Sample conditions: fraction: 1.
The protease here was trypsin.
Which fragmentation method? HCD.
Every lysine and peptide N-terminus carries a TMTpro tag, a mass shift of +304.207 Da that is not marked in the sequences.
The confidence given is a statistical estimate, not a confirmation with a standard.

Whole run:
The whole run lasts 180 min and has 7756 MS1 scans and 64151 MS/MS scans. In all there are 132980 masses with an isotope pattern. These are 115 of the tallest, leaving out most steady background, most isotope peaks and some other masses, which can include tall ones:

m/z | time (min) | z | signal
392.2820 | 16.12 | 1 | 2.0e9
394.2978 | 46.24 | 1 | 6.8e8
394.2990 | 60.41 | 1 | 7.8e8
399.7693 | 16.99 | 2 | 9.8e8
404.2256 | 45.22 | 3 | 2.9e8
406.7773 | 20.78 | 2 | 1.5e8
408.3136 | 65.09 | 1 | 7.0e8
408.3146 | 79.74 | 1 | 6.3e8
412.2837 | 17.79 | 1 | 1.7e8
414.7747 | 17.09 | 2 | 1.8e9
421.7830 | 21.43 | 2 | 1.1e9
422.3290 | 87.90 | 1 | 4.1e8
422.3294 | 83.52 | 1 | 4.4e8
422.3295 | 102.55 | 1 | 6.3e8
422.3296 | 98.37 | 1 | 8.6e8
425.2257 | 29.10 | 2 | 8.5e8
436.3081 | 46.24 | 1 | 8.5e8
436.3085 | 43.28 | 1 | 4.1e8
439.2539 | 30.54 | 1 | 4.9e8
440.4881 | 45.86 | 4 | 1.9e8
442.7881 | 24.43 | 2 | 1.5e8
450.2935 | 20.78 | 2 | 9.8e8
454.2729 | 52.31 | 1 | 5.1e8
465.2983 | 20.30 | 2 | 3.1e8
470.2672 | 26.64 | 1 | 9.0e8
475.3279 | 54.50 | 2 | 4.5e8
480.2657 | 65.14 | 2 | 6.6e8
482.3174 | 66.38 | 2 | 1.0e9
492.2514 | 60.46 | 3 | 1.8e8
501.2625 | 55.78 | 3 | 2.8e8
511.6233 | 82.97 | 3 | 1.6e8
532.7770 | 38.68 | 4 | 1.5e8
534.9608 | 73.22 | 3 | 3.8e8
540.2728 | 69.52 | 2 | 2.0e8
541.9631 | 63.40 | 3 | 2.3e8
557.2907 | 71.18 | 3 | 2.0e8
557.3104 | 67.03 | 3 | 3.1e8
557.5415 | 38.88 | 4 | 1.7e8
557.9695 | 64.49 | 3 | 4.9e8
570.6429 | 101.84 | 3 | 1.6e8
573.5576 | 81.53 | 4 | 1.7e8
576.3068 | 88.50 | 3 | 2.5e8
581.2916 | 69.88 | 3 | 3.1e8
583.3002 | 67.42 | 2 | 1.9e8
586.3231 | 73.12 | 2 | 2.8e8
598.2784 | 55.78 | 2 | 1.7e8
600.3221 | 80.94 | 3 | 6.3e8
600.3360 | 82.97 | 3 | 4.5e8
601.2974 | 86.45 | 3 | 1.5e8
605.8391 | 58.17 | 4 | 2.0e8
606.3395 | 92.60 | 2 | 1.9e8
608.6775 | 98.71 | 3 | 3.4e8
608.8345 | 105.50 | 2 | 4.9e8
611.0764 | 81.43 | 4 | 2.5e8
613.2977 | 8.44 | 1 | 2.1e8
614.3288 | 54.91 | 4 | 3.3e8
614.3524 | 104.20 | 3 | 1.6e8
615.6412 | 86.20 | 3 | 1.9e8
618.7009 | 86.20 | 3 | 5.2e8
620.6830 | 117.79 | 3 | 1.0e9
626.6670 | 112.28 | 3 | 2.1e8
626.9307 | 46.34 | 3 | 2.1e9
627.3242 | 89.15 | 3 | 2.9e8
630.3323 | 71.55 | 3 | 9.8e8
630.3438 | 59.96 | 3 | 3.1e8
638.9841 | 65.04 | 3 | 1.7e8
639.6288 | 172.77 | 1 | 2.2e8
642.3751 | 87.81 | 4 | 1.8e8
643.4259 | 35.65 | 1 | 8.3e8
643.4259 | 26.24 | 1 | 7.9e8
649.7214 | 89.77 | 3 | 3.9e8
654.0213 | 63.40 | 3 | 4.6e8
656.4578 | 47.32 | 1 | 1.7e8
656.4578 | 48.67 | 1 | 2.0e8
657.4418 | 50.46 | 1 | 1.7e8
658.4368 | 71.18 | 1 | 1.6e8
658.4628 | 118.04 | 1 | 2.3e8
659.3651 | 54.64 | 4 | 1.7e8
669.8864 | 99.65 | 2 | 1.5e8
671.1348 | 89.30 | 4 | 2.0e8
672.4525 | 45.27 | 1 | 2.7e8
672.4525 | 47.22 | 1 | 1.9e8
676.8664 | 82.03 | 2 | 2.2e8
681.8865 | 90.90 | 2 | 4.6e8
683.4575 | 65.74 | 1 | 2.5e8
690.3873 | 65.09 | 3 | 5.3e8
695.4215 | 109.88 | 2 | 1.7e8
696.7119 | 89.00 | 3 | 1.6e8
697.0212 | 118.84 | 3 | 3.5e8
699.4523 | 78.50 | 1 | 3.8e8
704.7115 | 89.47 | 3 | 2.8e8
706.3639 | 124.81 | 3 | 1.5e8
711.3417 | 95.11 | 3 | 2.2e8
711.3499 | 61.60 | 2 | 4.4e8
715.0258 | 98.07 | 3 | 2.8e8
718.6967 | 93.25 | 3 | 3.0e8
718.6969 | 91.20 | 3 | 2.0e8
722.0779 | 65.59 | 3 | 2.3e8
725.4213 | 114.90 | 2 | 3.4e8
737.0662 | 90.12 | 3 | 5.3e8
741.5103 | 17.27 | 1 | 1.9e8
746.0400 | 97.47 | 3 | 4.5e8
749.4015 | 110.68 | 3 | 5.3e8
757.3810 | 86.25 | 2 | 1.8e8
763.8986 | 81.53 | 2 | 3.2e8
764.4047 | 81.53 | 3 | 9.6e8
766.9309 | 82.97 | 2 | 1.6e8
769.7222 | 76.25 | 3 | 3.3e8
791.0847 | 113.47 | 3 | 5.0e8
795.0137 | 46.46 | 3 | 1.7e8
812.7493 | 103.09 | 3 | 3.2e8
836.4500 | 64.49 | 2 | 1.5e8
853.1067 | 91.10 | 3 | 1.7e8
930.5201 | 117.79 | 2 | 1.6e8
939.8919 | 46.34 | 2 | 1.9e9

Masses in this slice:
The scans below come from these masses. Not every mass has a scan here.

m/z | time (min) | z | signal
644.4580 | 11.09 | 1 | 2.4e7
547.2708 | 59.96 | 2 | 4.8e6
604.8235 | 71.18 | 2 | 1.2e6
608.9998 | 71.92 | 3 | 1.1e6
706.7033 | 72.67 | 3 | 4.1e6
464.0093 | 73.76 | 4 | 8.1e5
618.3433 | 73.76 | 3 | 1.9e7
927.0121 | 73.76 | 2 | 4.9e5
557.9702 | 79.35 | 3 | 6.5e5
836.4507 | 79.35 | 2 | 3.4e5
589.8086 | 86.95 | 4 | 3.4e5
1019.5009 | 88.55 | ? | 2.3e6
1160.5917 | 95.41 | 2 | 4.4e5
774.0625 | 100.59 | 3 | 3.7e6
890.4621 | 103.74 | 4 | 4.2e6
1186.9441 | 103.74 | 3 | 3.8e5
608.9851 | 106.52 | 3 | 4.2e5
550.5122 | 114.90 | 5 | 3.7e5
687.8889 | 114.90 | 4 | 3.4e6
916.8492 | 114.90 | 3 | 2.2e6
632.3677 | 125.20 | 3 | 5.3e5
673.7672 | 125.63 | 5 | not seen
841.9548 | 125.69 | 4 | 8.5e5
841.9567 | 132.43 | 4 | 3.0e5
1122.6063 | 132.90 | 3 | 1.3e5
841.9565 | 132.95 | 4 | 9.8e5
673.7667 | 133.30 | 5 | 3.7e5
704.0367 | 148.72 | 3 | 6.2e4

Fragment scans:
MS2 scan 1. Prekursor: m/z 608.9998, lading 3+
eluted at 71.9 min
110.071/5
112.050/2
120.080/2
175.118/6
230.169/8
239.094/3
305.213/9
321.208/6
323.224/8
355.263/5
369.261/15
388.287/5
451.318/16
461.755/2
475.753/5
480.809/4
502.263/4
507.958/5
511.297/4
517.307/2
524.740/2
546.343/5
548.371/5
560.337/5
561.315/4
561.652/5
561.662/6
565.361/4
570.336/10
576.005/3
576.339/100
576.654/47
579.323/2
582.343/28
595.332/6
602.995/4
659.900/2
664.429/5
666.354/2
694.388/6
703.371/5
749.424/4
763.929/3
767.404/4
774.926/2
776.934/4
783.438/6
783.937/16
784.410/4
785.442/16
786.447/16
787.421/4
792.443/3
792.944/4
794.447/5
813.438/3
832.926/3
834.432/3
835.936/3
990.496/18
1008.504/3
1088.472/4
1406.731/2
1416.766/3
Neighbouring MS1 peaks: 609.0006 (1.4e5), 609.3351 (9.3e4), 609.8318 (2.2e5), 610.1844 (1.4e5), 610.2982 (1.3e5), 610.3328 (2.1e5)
Assigned peaks: 175.118 (y1), 579.323 (y5), 666.354 (y6), 767.404 (y7), 1088.472 (y10), 369.261 (b1²⁺), 1416.766 (b8), 561.315 (y5-H2O), 990.496 (y10-H3PO4), 480.809 (b4-H3PO4²⁺), 659.900 (b8-H3PO4²⁺), 576.339 (prec-H3PO4³⁺), 602.995 (prec-H2O³⁺), 120.080 (imm(F)), 305.213 (cleaved tag)
Proposed peptide: KPGS[+79.9663]TSAVSFR
Confidence: 99%
Runners-up: nothing close

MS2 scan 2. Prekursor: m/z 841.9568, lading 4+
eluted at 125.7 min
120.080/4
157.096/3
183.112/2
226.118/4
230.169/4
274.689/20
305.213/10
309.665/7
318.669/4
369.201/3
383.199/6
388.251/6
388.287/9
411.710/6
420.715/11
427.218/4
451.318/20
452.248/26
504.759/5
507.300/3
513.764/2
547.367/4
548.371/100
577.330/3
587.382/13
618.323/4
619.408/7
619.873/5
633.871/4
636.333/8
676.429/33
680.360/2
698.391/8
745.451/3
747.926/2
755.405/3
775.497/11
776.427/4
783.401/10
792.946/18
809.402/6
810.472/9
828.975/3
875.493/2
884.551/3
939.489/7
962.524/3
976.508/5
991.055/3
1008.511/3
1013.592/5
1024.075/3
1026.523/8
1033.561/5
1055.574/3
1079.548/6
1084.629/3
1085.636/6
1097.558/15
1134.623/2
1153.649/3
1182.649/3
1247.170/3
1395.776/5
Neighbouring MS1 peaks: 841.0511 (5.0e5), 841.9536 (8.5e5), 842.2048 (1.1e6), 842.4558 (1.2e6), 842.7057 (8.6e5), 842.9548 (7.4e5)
Assigned peaks: 451.318 (y1), 548.371 (y2), 274.689 (y2²⁺), 619.408 (y3), 676.429 (y4), 775.497 (y5), 388.251 (y5²⁺), 1134.623 (y16²⁺), 452.248 (b1), 636.333 (b3), 783.401 (b4), 939.489 (b6), 1026.523 (b7), 1097.558 (b8), 991.055 (b14²⁺), 1055.574 (b15²⁺), 1085.636 (y16-H3PO4²⁺), 618.323 (b3-H2O), 776.427 (b5-CH4SO), 875.493 (b6-CH4SO), 962.524 (b7-CH4SO), 1008.511 (b7-H2O), 1033.561 (b8-CH4SO), 1079.548 (b8-H2O), 755.405 (a4), 157.096 (internal GV), 226.118 (internal APG), 427.218 (internal PSLE), 587.382 (internal PGK), 884.551 (internal PGKPSL), 120.080 (imm(F)), 305.213 (cleaved tag)
Proposed peptide: M[+15.9949]PSFGVSAPGKPSLEAS[+79.9663]LEVGAPK
Confidence: 95%
Runners-up: nothing close

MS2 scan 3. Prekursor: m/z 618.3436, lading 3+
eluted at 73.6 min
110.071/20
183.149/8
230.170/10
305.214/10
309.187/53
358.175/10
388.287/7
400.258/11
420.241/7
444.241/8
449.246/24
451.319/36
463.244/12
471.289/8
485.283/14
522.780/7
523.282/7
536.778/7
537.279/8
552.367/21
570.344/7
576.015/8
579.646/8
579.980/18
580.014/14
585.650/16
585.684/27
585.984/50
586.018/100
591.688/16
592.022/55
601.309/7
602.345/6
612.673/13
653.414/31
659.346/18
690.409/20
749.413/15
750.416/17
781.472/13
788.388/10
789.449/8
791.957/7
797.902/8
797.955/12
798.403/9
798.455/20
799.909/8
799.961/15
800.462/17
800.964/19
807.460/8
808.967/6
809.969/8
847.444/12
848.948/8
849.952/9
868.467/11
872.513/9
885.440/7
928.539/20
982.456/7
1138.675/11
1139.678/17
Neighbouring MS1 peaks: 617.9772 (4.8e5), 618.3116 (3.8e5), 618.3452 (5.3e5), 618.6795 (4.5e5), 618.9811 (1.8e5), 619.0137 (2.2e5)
Assigned peaks: 451.319 (y1), 552.367 (y2), 653.414 (y3), 781.472 (y4), 928.539 (y5), 1138.675 (y7), 358.175 (b3²⁺), 463.244 (b5²⁺), 536.778 (b6²⁺), 309.187 (b3-H3PO4²⁺), 602.345 (b8-H3PO4²⁺), 585.684 (prec-H3PO4³⁺), 612.673 (prec-NH3³⁺), 305.214 (cleaved tag), 537.279 (b6²⁺ isotope)
Proposed peptide: RSS[+79.9663]PIFQTTK
Confidence: 90%
Runners-up: RS[+79.9663]SPIFQTTK [5%]

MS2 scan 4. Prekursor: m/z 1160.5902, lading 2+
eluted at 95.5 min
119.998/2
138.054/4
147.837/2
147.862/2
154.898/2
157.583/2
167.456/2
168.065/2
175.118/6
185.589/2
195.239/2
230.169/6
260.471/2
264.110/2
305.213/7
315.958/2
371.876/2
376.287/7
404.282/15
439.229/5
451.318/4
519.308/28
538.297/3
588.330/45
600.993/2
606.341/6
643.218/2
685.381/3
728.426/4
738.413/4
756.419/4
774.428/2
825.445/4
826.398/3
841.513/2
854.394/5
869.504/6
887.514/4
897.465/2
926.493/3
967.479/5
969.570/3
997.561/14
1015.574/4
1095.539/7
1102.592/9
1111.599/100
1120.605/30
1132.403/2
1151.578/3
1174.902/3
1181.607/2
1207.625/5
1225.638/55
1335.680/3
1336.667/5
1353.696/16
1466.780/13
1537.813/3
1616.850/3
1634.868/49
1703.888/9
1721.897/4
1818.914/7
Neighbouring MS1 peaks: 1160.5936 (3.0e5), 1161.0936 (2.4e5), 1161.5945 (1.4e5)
Assigned peaks: 175.118 (y1), 439.229 (y3), 538.297 (y4), 738.413 (y6), 825.445 (y7), 926.493 (y8), 1225.638 (y11), 1353.696 (y12), 1466.780 (y13), 1537.813 (y14), 1634.868 (y15), 404.282 (b1), 519.308 (b2), 854.394 (b5), 967.479 (b6), 1095.539 (b7), 1207.625 (y11-H2O), 1335.680 (y12-H2O), 1336.667 (y12-NH3), 1616.850 (y15-H2O), 1703.888 (y16-H3PO4), 1818.914 (y17-H3PO4), 588.330 (b3-H3PO4), 685.381 (b4-H3PO4), 756.419 (b5-H3PO4), 869.504 (b6-H3PO4), 997.561 (b7-H3PO4), 376.287 (a1), 826.398 (a5), 1111.599 (prec-H3PO4²⁺), 1151.578 (prec-H2O²⁺), 305.213 (cleaved tag)
Proposed peptide: VDS[+79.9663]PALQPTTTSSIVYTR
Confidence: 99%
Runners-up: nothing close

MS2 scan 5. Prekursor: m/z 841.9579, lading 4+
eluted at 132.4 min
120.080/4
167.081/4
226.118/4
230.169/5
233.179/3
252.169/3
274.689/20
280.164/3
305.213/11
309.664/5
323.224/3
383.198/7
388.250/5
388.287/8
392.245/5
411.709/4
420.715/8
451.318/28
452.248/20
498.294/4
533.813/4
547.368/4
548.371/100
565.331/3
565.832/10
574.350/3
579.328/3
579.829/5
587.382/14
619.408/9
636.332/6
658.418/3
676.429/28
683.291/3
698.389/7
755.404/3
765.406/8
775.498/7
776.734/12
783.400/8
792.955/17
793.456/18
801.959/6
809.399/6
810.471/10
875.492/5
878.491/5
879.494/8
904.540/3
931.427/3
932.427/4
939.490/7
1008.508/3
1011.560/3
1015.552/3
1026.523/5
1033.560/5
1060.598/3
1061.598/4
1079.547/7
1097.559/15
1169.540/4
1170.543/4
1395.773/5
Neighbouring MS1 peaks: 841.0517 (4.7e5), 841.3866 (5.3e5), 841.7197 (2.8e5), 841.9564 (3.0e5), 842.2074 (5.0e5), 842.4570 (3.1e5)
The same precursor as scan 2, but 7 min later. The peaks in common include scan 2's b8, y1, y2, y2²⁺, y3, y4, y5 and y5²⁺.
Assigned peaks: 451.318 (y1), 548.371 (y2), 274.689 (y2²⁺), 619.408 (y3), 676.429 (y4), 775.498 (y5), 388.250 (y5²⁺), 904.540 (y6), 452.248 (b1), 636.332 (b3), 783.400 (b4), 939.490 (b6), 1026.523 (b7), 1097.559 (b8), 658.418 (y4-H2O), 875.492 (b6-CH4SO), 1008.508 (b7-H2O), 1033.560 (b8-CH4SO), 1079.547 (b8-H2O), 755.404 (a4), 226.118 (internal APG), 587.382 (internal PGK), 120.080 (imm(F)), 305.213 (cleaved tag)
Proposed peptide: M[+15.9949]PSFGVSAPGKPSLEAS[+79.9663]LEVGAPK
Confidence: 55%
Runners-up: M[+15.9949]PSFGVSAPGKPS[+79.9663]LEASLEVGAPK [45%]

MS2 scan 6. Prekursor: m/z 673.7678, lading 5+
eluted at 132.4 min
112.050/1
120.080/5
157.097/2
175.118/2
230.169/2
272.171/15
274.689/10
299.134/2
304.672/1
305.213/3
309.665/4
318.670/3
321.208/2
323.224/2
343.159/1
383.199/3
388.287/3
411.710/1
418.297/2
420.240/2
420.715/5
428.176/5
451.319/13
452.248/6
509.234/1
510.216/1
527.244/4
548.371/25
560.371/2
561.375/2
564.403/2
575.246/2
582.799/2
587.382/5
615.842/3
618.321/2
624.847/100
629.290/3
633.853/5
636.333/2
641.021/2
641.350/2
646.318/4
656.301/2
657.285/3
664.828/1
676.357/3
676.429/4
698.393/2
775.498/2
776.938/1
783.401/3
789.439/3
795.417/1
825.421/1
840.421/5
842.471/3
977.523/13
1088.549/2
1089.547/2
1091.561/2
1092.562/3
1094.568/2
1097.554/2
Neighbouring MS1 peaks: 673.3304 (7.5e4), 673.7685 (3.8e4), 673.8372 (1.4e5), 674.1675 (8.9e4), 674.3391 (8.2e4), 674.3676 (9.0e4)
Same neutral mass as scan 2, at another charge, but 7 min later. Recurring here: scan 2's b3, b4, b8, y1, y2, y2²⁺, y4 and y5.
Assigned peaks: 451.319 (y1), 548.371 (y2), 274.689 (y2²⁺), 676.429 (y4), 775.498 (y5), 452.248 (b1), 636.333 (b3), 783.401 (b4), 840.421 (b5), 1097.554 (b8), 842.471 (b11²⁺), 618.321 (b3-H2O), 587.382 (internal PGK), 120.080 (imm(F)), 305.213 (cleaved tag)
Proposed peptide: M[+15.9949]PSFGVSAPGKPSLEAS[+79.9663]LEVGAPK
Confidence: 55%
Runners-up: M[+15.9949]PSFGVSAPGKPS[+79.9663]LEASLEVGAPK [35%]

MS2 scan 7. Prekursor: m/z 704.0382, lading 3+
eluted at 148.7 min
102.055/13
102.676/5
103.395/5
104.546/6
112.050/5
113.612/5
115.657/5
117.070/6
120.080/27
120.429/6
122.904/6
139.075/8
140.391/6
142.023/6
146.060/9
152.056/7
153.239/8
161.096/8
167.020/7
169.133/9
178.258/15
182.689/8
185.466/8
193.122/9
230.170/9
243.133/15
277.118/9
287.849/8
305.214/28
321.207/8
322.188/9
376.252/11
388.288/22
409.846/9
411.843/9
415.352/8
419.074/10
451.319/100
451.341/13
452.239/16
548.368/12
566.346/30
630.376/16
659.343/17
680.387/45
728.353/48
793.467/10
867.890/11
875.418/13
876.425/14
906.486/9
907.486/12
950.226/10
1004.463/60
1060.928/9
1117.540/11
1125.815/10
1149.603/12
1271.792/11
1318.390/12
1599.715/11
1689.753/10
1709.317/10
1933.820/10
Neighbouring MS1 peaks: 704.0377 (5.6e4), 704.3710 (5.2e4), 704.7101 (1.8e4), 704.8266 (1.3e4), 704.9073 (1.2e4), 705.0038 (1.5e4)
Assigned peaks: 451.319 (y1), 566.346 (y2), 680.387 (y3), 793.467 (y4), 728.353 (b3), 875.418 (b4), 1004.463 (b5), 1117.540 (b6), 630.376 (b3-H3PO4), 906.486 (b5-H3PO4), 243.133 (internal LE), 277.118 (internal EF), 102.055 (imm(E)), 120.080 (imm(F)), 305.214 (cleaved tag), 876.425 (b4 isotope)
Proposed peptide: T[+79.9663]LEFELEALNDK
Confidence: 90%
Runners-up: nothing close

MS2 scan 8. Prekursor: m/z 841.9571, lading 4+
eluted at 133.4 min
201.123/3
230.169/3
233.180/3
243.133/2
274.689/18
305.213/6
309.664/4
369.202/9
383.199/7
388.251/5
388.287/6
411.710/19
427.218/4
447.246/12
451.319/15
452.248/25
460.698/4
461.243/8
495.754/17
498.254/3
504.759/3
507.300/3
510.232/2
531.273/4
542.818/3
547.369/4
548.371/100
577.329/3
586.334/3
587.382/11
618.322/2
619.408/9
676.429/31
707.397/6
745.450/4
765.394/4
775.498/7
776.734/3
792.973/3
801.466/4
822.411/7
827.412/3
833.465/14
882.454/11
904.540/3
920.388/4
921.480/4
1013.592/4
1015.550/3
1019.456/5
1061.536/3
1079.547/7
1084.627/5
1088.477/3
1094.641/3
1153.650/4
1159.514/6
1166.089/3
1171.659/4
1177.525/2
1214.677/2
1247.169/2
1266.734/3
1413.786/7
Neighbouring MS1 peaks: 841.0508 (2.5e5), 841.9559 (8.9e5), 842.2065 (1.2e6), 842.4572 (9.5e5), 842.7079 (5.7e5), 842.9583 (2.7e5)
The same precursor as scan 2, but 8 min later. A modification may sit on another residue here, which would move the fragments between the two sites. Shared peaks include scan 2's b1, y1, y2, y2²⁺, y3, y4, y5 and y5²⁺.
Assigned peaks: 451.319 (y1), 548.371 (y2), 274.689 (y2²⁺), 619.408 (y3), 676.429 (y4), 775.498 (y5), 388.251 (y5²⁺), 904.540 (y6), 1094.641 (y16²⁺), 452.248 (b1), 920.388 (b5), 1019.456 (b6), 1177.525 (b8), 882.454 (b11²⁺), 618.322 (b3-H3PO4), 765.394 (b4-H3PO4), 822.411 (b5-H3PO4), 921.480 (b6-H3PO4), 1088.477 (b7-H2O), 1079.547 (b8-H3PO4), 1159.514 (b8-H2O), 833.465 (b11-H3PO4²⁺), 1166.089 (b17-NH3²⁺), 201.123 (internal SL), 243.133 (internal LE), 427.218 (internal PSLE), 498.254 (internal PSLEA), 587.382 (internal PGK), 305.213 (cleaved tag)
Proposed peptide: M[+15.9949]PS[+79.9663]FGVSAPGKPSLEASLEVGAPK
Confidence: 98%
Runners-up: nothing close

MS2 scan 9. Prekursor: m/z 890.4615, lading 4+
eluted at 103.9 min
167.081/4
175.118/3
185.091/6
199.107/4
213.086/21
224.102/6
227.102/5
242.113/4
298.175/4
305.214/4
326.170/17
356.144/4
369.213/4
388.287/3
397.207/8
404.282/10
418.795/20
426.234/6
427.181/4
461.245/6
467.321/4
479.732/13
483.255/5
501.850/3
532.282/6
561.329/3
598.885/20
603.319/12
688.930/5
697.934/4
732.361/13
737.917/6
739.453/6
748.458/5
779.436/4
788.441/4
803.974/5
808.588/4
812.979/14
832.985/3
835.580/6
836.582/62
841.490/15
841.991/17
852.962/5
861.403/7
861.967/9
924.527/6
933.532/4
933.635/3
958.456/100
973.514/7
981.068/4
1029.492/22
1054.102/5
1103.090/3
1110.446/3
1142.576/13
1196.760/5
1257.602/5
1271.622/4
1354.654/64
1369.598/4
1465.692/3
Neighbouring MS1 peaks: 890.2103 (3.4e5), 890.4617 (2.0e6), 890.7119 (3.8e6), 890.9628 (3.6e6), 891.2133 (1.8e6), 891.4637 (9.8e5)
Assigned peaks: 175.118 (y1), 461.245 (y4), 532.282 (y5), 603.319 (y6), 732.361 (y7), 861.403 (y8), 958.456 (y9), 479.732 (y9²⁺), 1029.492 (y10), 1142.576 (y11), 1257.602 (y12), 1354.654 (y13), 404.282 (b1), 836.582 (b2), 418.795 (b2²⁺), 933.635 (b3), 467.321 (b3²⁺), 861.967 (b10²⁺), 1103.090 (b15²⁺), 1465.692 (y14-NH3), 1196.760 (b6-H3PO4), 598.885 (b6-H3PO4²⁺), 697.934 (b8-H3PO4²⁺), 737.917 (b8-H2O²⁺), 748.458 (b9-H3PO4²⁺), 788.441 (b9-H2O²⁺), 812.979 (b10-H3PO4²⁺), 852.962 (b10-H2O²⁺), 841.490 (b11-H3PO4²⁺), 933.532 (b13-H3PO4²⁺), 973.514 (b13-H2O²⁺), 1054.102 (b15-H3PO4²⁺), 808.588 (a2), 167.081 (internal PS-H2O), 185.091 (internal PS), 199.107 (internal PT), 213.086 (internal PD), 224.102 (internal GPS-H2O), 227.102 (internal PE), 242.113 (internal GPS), 298.175 (internal PSL), 326.170 (internal PDL), 356.144 (internal PEE), 397.207 (internal PDLA), 426.234 (internal PSLQ), 427.181 (internal APEE), 305.214 (cleaved tag), 841.991 (b11-H3PO4²⁺ isotope)
Proposed peptide: VKPPPS[+79.9663]PTTEGPSLQPDLAPEEAAGTQR
Confidence: 98%
Runners-up: nothing close

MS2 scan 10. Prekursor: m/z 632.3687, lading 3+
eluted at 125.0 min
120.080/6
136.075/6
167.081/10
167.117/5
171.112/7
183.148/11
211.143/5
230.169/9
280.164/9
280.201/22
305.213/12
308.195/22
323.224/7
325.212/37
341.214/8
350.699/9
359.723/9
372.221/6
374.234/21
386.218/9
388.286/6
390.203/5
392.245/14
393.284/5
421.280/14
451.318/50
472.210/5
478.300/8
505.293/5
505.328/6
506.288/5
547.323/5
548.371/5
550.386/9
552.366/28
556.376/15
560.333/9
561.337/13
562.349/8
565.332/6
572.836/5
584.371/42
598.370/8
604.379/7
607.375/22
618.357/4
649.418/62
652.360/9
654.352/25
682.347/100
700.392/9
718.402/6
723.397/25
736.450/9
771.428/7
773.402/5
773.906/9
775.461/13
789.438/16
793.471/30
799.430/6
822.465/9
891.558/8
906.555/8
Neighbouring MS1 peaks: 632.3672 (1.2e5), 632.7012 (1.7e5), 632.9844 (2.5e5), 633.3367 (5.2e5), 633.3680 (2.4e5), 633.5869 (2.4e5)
Assigned peaks: 451.318 (y1), 552.366 (y2), 649.418 (y3), 325.212 (y3²⁺), 736.450 (y4), 793.471 (y5), 906.555 (y6), 607.375 (y9²⁺), 472.210 (b1), 682.347 (b3), 359.723 (y4-H2O²⁺), 775.461 (y5-H2O), 598.370 (y9-H2O²⁺), 584.371 (b3-H3PO4), 891.558 (b6-H3PO4), 654.352 (a3), 171.112 (internal LG), 183.148 (internal PL-CO), 211.143 (internal PL), 308.195 (internal PLP), 421.280 (internal LPPI), 478.300 (internal PPILG), 565.332 (internal PPILGS), 305.213 (cleaved tag)
Proposed peptide: S[+79.9663]PLPPILGSPTK
Confidence: 95%
Runners-up: nothing close

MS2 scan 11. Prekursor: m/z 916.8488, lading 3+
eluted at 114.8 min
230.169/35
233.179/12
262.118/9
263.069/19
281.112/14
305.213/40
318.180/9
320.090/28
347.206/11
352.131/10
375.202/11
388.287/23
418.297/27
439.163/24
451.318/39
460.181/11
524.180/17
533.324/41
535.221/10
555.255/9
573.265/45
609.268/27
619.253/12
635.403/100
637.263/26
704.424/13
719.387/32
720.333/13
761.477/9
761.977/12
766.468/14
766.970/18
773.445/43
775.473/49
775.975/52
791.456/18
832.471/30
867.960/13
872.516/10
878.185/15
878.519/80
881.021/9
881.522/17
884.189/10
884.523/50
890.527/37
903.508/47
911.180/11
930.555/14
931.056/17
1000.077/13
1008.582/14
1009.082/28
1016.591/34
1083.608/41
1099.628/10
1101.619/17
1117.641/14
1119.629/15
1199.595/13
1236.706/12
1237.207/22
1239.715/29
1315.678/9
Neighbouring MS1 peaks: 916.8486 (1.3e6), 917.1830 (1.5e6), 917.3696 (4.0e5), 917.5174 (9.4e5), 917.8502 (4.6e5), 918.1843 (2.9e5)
Assigned peaks: 451.318 (y1), 635.403 (y3), 1199.595 (y8), 418.297 (b1), 533.324 (b2), 719.387 (b4), 832.471 (b5), 903.508 (b6), 1016.591 (b7), 1117.641 (b8), 775.473 (b9²⁺), 881.021 (b11²⁺), 930.555 (b12²⁺), 704.424 (y4-H3PO4), 791.456 (y5-H3PO4), 890.527 (y6-H3PO4), 1101.619 (y8-H3PO4), 1099.628 (b8-H2O), 766.468 (b9-H2O²⁺), 872.516 (b11-NH3²⁺), 1008.582 (b14-H3PO4²⁺), 884.189 (prec-H3PO4³⁺), 911.180 (prec-NH3³⁺), 305.213 (cleaved tag), 766.970 (b9-H2O²⁺ isotope), 775.975 (b9²⁺ isotope), 881.522 (b11²⁺ isotope), 931.056 (b12²⁺ isotope), 1009.082 (b14-H3PO4²⁺ isotope)
Proposed peptide: LDGELAITKPNVSS[+79.9663]PSK
Confidence: 95%
Runners-up: nothing close

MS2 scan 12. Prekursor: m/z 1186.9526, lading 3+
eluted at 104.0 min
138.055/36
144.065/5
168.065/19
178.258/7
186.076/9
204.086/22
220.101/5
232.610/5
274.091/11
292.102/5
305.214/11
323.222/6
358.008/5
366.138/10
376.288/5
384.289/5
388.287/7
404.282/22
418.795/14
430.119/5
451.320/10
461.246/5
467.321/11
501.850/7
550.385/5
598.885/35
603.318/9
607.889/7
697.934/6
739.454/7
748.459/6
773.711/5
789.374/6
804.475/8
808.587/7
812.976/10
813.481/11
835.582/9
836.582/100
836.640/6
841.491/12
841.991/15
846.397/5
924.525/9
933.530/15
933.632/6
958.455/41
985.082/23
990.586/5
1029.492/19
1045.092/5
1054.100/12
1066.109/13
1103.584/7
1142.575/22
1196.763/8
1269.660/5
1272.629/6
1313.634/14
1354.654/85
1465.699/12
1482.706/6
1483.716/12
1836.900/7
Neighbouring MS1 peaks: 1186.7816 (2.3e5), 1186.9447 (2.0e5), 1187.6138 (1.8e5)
Same neutral mass as scan 9, at another charge and at about the same time. Recurring here: scan 9's b3, b3²⁺, y4, y6, y9, y10, y11 and y13.
Assigned peaks: 461.246 (y4), 603.318 (y6), 958.455 (y9), 1029.492 (y10), 1142.575 (y11), 1354.654 (y13), 1482.706 (y14), 1836.900 (y18), 404.282 (b1), 836.582 (b2), 418.795 (b2²⁺), 933.632 (b3), 467.321 (b3²⁺), 1196.763 (b6-H3PO4), 598.885 (b6-H3PO4²⁺), 697.934 (b8-H3PO4²⁺), 748.459 (b9-H3PO4²⁺), 812.976 (b10-H3PO4²⁺), 841.491 (b11-H3PO4²⁺), 933.530 (b13-H3PO4²⁺), 1054.100 (b15-H3PO4²⁺), 376.288 (a1), 808.587 (a2), 305.214 (cleaved tag), 813.481 (b10-H3PO4²⁺ isotope), 841.991 (b11-H3PO4²⁺ isotope)
Proposed peptide: VKPPPS[+79.9663]PTTEGPSLQPDLAPEEAAGTQR
Confidence: 95%
Runners-up: nothing close

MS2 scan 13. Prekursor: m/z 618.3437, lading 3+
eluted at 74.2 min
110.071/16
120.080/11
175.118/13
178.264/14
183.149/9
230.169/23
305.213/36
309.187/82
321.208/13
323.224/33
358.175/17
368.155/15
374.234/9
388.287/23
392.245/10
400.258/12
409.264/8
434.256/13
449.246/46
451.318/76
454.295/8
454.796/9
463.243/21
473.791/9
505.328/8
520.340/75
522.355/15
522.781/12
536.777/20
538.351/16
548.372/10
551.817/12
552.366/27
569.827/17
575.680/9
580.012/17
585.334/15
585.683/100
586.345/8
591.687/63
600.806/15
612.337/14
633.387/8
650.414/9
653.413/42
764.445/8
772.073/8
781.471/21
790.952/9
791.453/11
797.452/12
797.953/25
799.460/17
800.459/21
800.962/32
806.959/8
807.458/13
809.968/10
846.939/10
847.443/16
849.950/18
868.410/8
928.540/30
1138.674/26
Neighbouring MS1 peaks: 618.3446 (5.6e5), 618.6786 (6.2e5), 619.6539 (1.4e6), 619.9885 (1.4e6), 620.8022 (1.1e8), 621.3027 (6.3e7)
The same precursor as scan 3. The peaks in common include that scan's b5²⁺, b6²⁺, y1, y2, y3, y4, y5 and y7.
Assigned peaks: 451.318 (y1), 552.366 (y2), 653.413 (y3), 781.471 (y4), 928.540 (y5), 1138.674 (y7), 358.175 (b3²⁺), 463.243 (b5²⁺), 536.777 (b6²⁺), 600.806 (b7²⁺), 764.445 (y4-NH3), 309.187 (b3-H3PO4²⁺), 551.817 (b7-H3PO4²⁺), 585.683 (prec-H3PO4³⁺), 612.337 (prec-H2O³⁺), 120.080 (imm(F)), 305.213 (cleaved tag)
Proposed peptide: RSS[+79.9663]PIFQTTK
Confidence: 90%
Runners-up: RS[+79.9663]SPIFQTTK [5%]

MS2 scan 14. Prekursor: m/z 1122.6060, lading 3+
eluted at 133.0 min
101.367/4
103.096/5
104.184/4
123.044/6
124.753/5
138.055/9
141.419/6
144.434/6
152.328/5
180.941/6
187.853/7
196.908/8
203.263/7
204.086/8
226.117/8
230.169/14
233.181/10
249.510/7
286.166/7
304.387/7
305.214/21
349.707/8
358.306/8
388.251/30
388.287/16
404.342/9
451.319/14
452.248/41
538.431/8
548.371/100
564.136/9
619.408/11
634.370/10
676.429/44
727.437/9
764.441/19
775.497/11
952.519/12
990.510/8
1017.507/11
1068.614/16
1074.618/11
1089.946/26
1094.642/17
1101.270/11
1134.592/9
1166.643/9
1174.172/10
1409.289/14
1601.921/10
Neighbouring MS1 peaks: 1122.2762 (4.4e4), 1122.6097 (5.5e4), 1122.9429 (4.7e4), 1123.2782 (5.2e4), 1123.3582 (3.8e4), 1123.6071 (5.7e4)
Assigned peaks: 451.319 (y1), 548.371 (y2), 619.408 (y3), 676.429 (y4), 775.497 (y5), 388.251 (y5²⁺), 1094.642 (y16²⁺), 452.248 (b1), 226.117 (internal APG), 305.214 (cleaved tag)
Proposed peptide: M[+15.9949]PS[+79.9663]FGVSAPGKPSLEASLEVGAPK as its M+1 isotope
Confidence: 60%
Runners-up: M[+15.9949]PSFGVS[+79.9663]APGKPSLEASLEVGAPK as its M+1 isotope [30%]

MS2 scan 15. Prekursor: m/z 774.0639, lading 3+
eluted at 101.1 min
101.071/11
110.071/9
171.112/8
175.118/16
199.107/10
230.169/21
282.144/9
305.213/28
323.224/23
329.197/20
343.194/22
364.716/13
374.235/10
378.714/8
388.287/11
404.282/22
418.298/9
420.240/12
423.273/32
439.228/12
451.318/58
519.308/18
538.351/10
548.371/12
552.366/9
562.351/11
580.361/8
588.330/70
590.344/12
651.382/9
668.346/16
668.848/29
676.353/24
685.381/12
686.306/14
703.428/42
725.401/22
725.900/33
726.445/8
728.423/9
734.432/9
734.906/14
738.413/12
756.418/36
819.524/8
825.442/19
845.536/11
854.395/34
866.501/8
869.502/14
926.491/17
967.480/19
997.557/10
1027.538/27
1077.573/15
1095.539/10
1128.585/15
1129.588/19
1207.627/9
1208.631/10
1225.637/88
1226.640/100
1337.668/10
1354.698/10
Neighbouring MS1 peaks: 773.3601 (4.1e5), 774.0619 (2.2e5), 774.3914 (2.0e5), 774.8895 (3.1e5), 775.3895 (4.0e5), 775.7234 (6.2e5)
The same neutral mass as scan 4, at another charge, but 6 min later. Recurring here: that scan's b6, b7, y1, y3, y6, y7, y8 and y11.
Assigned peaks: 175.118 (y1), 439.228 (y3), 651.382 (y5), 738.413 (y6), 825.442 (y7), 926.491 (y8), 1027.538 (y9), 1128.585 (y10), 1225.637 (y11), 404.282 (b1), 519.308 (b2), 686.306 (b3), 854.395 (b5), 967.480 (b6), 1095.539 (b7), 1207.627 (y11-H2O), 668.346 (y12-H2O²⁺), 588.330 (b3-H3PO4), 685.381 (b4-H3PO4), 756.418 (b5-H3PO4), 869.502 (b6-H3PO4), 997.557 (b7-H3PO4), 171.112 (internal PT-CO), 199.107 (internal PT), 101.071 (imm(Q)), 305.213 (cleaved tag), 1129.588 (y10 isotope), 1208.631 (y11-H2O isotope), 1226.640 (y11 isotope)
Proposed peptide: VDS[+79.9663]PALQPTTTSSIVYTR
Confidence: 99%
Runners-up: nothing close

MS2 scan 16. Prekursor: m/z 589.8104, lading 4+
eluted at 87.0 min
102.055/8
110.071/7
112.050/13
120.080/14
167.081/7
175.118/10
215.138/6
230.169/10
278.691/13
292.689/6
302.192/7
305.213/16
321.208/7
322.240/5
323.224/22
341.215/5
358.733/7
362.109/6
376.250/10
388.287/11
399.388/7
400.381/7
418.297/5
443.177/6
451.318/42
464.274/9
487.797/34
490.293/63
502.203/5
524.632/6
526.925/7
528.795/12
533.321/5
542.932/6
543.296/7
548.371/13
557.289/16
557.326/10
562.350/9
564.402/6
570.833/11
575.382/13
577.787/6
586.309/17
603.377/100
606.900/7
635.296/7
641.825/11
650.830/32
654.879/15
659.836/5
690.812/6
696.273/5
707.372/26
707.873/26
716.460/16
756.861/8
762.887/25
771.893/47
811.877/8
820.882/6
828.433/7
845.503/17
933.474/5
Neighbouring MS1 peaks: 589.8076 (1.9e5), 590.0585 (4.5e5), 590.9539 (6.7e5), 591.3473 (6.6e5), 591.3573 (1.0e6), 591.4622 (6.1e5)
Assigned peaks: 175.118 (y1), 577.787 (y7²⁺), 635.296 (y8²⁺), 820.882 (y11²⁺), 376.250 (b1), 490.293 (b2), 603.377 (b3), 716.460 (b4), 845.503 (b5), 464.274 (y6-H3PO4²⁺), 528.795 (y7-H3PO4²⁺), 586.309 (y8-H3PO4²⁺), 650.830 (y9-H3PO4²⁺), 690.812 (y9-H2O²⁺), 707.372 (y10-H3PO4²⁺), 771.893 (y11-H3PO4²⁺), 811.877 (y11-H2O²⁺), 828.433 (y12-H3PO4²⁺), 575.382 (a3), 341.215 (internal NLI), 102.055 (imm(E)), 110.071 (imm(H)), 305.213 (cleaved tag), 707.873 (y10-H3PO4²⁺ isotope)
Proposed peptide: ANLIELEDEGHS[+79.9663]GKR
Confidence: 95%
Runners-up: nothing close

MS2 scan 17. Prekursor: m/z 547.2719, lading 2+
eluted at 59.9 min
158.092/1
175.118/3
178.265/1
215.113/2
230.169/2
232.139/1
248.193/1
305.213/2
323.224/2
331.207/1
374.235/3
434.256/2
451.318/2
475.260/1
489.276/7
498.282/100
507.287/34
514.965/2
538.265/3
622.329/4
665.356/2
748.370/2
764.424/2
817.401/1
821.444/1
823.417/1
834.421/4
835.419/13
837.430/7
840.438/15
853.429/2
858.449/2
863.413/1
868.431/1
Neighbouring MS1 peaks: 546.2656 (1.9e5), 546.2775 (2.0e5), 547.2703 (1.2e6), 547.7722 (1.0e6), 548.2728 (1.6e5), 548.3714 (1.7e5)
Assigned peaks: 175.118 (y1), 232.139 (y2), 331.207 (y3), 475.260 (y5), 622.329 (y6), 158.092 (y1-NH3), 215.113 (y2-NH3), 665.356 (b4-H3PO4), 764.424 (b5-H3PO4), 821.444 (b6-H3PO4), 498.282 (prec-H3PO4²⁺), 538.265 (prec-H2O²⁺), 305.213 (cleaved tag)
Proposed peptide: S[+79.9663]FGSVGR
Confidence: 95%
Runners-up: nothing close

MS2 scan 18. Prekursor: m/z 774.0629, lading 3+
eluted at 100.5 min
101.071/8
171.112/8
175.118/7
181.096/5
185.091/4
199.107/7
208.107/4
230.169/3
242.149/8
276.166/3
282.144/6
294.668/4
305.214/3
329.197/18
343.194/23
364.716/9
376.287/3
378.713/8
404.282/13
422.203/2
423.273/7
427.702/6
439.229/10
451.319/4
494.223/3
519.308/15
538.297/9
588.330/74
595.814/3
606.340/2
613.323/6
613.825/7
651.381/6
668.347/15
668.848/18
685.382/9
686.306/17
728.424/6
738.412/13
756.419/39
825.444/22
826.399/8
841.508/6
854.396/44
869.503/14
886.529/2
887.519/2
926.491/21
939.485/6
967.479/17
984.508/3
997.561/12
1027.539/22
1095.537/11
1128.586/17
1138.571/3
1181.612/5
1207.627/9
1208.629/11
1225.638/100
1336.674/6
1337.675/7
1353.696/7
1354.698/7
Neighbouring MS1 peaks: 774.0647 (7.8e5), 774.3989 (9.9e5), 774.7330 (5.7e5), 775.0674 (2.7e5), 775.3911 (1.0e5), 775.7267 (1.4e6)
The same neutral mass as scan 4, at another charge, but 5 min later. The peaks in common include that scan's y1, y3, y4, y6, y7, y8, y11 and y12.
Assigned peaks: 175.118 (y1), 276.166 (y2), 439.229 (y3), 538.297 (y4), 651.381 (y5), 738.412 (y6), 825.444 (y7), 926.491 (y8), 1027.539 (y9), 1128.586 (y10), 1225.638 (y11), 613.323 (y11²⁺), 1353.696 (y12), 404.282 (b1), 519.308 (b2), 686.306 (b3), 854.396 (b5), 967.479 (b6), 1095.537 (b7), 422.203 (y3-NH3), 1207.627 (y11-H2O), 1336.674 (y12-NH3), 668.347 (y12-H2O²⁺), 588.330 (b3-H3PO4), 685.382 (b4-H3PO4), 756.419 (b5-H3PO4), 869.503 (b6-H3PO4), 997.561 (b7-H3PO4), 376.287 (a1), 826.399 (a5), 939.485 (a6), 171.112 (internal PT-CO), 181.096 (internal PT-H2O), 199.107 (internal PT), 242.149 (internal LQ), 101.071 (imm(Q)), 305.214 (cleaved tag), 613.825 (y11²⁺ isotope), 668.848 (y12-H2O²⁺ isotope), 1208.629 (y11-H2O isotope), 1337.675 (y12-NH3 isotope), 1354.698 (y12 isotope)
Proposed peptide: VDS[+79.9663]PALQPTTTSSIVYTR
Confidence: 99%
Runners-up: nothing close

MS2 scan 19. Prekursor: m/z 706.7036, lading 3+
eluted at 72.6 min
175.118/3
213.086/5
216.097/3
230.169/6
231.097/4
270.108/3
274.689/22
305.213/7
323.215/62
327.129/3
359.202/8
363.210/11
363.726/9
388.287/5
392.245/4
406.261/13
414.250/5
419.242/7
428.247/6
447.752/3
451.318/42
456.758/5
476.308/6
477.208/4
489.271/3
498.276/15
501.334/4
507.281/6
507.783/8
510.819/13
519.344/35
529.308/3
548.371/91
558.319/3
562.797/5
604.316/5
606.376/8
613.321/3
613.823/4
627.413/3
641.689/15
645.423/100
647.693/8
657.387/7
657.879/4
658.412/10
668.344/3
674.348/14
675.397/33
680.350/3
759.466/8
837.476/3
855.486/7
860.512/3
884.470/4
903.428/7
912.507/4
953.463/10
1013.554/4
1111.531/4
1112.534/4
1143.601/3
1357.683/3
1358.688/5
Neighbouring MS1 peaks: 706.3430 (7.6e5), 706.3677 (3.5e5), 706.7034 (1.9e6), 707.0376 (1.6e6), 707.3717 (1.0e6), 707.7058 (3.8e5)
Assigned peaks: 451.318 (y1), 548.371 (y2), 274.689 (y2²⁺), 645.423 (y3), 323.215 (y3²⁺), 759.466 (y4), 860.512 (y5), 406.261 (b1), 519.344 (b2), 606.376 (b3), 627.413 (y3-H2O), 501.334 (b2-H2O), 675.397 (b4-H3PO4), 953.463 (b6-H2O), 1111.531 (b8-H2O), 213.086 (internal TE-H2O), 216.097 (internal TN), 231.097 (internal TE), 305.213 (cleaved tag), 1112.534 (b8-H2O isotope)
Proposed peptide: TLSS[+79.9663]PTGTETNPPK
Confidence: 98%
Runners-up: nothing close

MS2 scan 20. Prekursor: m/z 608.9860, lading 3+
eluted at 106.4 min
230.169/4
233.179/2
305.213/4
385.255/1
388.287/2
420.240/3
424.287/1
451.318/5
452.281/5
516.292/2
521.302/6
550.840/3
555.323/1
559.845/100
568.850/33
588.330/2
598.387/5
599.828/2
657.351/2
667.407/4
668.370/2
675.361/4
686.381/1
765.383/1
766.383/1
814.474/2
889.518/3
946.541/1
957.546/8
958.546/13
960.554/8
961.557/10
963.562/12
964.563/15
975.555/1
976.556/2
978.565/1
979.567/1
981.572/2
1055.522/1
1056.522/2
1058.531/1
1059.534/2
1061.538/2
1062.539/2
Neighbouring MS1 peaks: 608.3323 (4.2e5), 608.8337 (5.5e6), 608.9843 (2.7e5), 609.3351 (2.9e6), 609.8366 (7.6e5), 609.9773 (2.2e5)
Assigned peaks: 385.255 (y3), 766.383 (y6), 420.240 (b1), 588.330 (b3), 675.361 (b4), 555.323 (y5-H3PO4), 657.351 (b4-H2O), 305.213 (cleaved tag)
Proposed peptide: DPASPSSIITS[+79.9663]PLR
Confidence: 75%
Runners-up: DPASPSSIIT[+79.9663]SPLR [5%]

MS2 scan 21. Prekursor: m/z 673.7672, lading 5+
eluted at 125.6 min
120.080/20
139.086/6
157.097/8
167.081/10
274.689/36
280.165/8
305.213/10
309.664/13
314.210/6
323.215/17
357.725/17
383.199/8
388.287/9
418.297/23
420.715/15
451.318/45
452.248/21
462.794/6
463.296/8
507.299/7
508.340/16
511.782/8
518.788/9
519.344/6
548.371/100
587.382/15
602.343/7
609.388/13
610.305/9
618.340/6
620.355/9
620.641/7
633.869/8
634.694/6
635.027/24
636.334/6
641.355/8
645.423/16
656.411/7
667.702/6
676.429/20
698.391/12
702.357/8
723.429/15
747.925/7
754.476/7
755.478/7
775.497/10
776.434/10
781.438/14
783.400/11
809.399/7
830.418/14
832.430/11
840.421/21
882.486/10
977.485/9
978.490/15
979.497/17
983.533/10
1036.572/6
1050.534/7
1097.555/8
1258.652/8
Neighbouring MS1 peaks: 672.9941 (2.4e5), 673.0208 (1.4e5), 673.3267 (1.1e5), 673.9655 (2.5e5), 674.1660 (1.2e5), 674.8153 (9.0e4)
Assigned peaks: 451.318 (y1), 548.371 (y2), 274.689 (y2²⁺), 676.429 (y4), 775.497 (y5), 452.248 (b1), 636.334 (b3), 783.400 (b4), 840.421 (b5), 1097.555 (b8), 832.430 (y13-H2O²⁺), 882.486 (b12-NH3²⁺), 587.382 (internal PGK), 120.080 (imm(F)), 305.213 (cleaved tag)
Proposed peptide: M[+15.9949]PSFGVSAPGKPS[+79.9663]LEASLEVGAPK
Confidence: 40%
Runners-up: M[+15.9949]PSFGVSAPGKPSLEAS[+79.9663]LEVGAPK [40%]; M[+15.9949]PSFGVS[+79.9663]APGKPSLEASLEVGAPK [10%]

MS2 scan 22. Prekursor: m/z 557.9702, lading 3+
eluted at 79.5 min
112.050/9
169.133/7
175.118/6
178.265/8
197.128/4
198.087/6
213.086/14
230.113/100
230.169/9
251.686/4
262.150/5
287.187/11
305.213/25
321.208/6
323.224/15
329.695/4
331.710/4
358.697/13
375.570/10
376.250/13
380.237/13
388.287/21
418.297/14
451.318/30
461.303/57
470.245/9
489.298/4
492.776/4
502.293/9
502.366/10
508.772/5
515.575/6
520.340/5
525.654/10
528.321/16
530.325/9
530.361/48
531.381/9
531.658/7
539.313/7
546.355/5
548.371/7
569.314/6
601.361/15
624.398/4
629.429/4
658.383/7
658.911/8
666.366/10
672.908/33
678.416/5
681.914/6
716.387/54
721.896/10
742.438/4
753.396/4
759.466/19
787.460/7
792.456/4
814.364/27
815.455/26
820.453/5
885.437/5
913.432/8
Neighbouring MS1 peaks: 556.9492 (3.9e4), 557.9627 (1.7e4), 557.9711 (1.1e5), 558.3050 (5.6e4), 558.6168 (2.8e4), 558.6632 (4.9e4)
Assigned peaks: 230.113 (y2), 331.710 (y3²⁺), 759.466 (y4), 380.237 (y4²⁺), 376.250 (b1), 814.364 (b5), 913.432 (b6), 721.896 (b8²⁺), 213.086 (y2-NH3), 742.438 (y4-NH3), 502.293 (b3-H3PO4), 601.361 (b4-H3PO4), 716.387 (b5-H3PO4), 815.455 (b6-H3PO4), 672.908 (b8-H3PO4²⁺), 885.437 (a6), 169.133 (internal VP-CO), 197.128 (internal VP), 502.366 (internal PK-CO), 530.361 (internal PK), 629.429 (internal VPK), 305.213 (cleaved tag)
Proposed peptide: AGS[+79.9663]VDVPKPN
Confidence: 99%
Runners-up: nothing close

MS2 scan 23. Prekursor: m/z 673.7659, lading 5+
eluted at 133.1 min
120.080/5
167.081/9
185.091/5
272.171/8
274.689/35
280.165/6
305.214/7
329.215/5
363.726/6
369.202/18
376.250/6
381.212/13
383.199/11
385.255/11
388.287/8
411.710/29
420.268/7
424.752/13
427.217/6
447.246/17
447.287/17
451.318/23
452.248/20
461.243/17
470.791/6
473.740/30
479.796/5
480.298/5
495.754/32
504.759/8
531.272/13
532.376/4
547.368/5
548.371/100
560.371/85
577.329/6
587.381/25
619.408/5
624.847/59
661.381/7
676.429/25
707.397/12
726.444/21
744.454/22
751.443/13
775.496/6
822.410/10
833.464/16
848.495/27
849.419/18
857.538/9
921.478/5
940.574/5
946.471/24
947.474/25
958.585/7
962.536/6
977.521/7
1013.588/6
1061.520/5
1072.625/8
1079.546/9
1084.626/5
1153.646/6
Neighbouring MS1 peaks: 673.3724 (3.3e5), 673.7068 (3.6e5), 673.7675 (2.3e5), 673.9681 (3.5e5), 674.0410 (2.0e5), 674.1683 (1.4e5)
Same neutral mass as scan 2, at another charge, but 7 min later. A modification may sit on another residue here, which would move the fragments between the two sites. Recurring here: that scan's b1, y1, y2, y2²⁺, y3, y4 and y5.
Assigned peaks: 451.318 (y1), 548.371 (y2), 274.689 (y2²⁺), 619.408 (y3), 676.429 (y4), 775.496 (y5), 452.248 (b1), 822.410 (b5-H3PO4), 921.478 (b6-H3PO4), 1079.546 (b8-H3PO4), 833.464 (b11-H3PO4²⁺), 427.217 (internal PSLE), 587.381 (internal PGK), 120.080 (imm(F)), 305.214 (cleaved tag)
Proposed peptide: M[+15.9949]PS[+79.9663]FGVSAPGKPSLEASLEVGAPK
Confidence: 90%
Runners-up: nothing close

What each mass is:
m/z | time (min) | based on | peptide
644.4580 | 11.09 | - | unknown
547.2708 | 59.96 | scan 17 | S[+79.9663]FGSVGR
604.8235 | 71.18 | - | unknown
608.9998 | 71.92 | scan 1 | KPGS[+79.9663]TSAVSFR
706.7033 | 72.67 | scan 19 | TLSS[+79.9663]PTGTETNPPK
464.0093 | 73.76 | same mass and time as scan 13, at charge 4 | RSS[+79.9663]PIFQTTK (site uncertain)
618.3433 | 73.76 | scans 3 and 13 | RSS[+79.9663]PIFQTTK (site uncertain)
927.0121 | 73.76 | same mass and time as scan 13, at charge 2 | RSS[+79.9663]PIFQTTK (site uncertain)
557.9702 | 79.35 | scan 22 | AGS[+79.9663]VDVPKPN
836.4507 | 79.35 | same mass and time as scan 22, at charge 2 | AGS[+79.9663]VDVPKPN
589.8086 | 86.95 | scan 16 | ANLIELEDEGHS[+79.9663]GKR
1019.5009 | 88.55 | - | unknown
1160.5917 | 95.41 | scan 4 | VDS[+79.9663]PALQPTTTSSIVYTR
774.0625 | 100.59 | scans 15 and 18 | VDS[+79.9663]PALQPTTTSSIVYTR
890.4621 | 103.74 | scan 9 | VKPPPS[+79.9663]PTTEGPSLQPDLAPEEAAGTQR
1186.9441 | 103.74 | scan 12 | VKPPPS[+79.9663]PTTEGPSLQPDLAPEEAAGTQR
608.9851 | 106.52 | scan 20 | DPASPSSIITS[+79.9663]PLR (site uncertain)
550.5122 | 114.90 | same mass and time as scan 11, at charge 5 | LDGELAITKPNVSS[+79.9663]PSK
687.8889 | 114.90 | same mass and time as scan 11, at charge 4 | LDGELAITKPNVSS[+79.9663]PSK
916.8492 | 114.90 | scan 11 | LDGELAITKPNVSS[+79.9663]PSK
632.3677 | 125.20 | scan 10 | S[+79.9663]PLPPILGSPTK
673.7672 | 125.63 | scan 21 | M[+15.9949]PSFGVSAPGKPS[+79.9663]LEASLEVGAPK (site uncertain)
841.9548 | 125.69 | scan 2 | M[+15.9949]PSFGVSAPGKPSLEAS[+79.9663]LEVGAPK
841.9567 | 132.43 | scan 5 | M[+15.9949]PSFGVSAPGKPSLEAS[+79.9663]LEVGAPK (site uncertain)
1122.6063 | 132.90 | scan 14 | M[+15.9949]PS[+79.9663]FGVSAPGKPSLEASLEVGAPK as its M+1 isotope (site uncertain)
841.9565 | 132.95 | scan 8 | M[+15.9949]PS[+79.9663]FGVSAPGKPSLEASLEVGAPK
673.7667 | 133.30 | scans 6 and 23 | M[+15.9949]PS[+79.9663]FGVSAPGKPSLEASLEVGAPK
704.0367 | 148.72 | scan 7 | T[+79.9663]LEFELEALNDK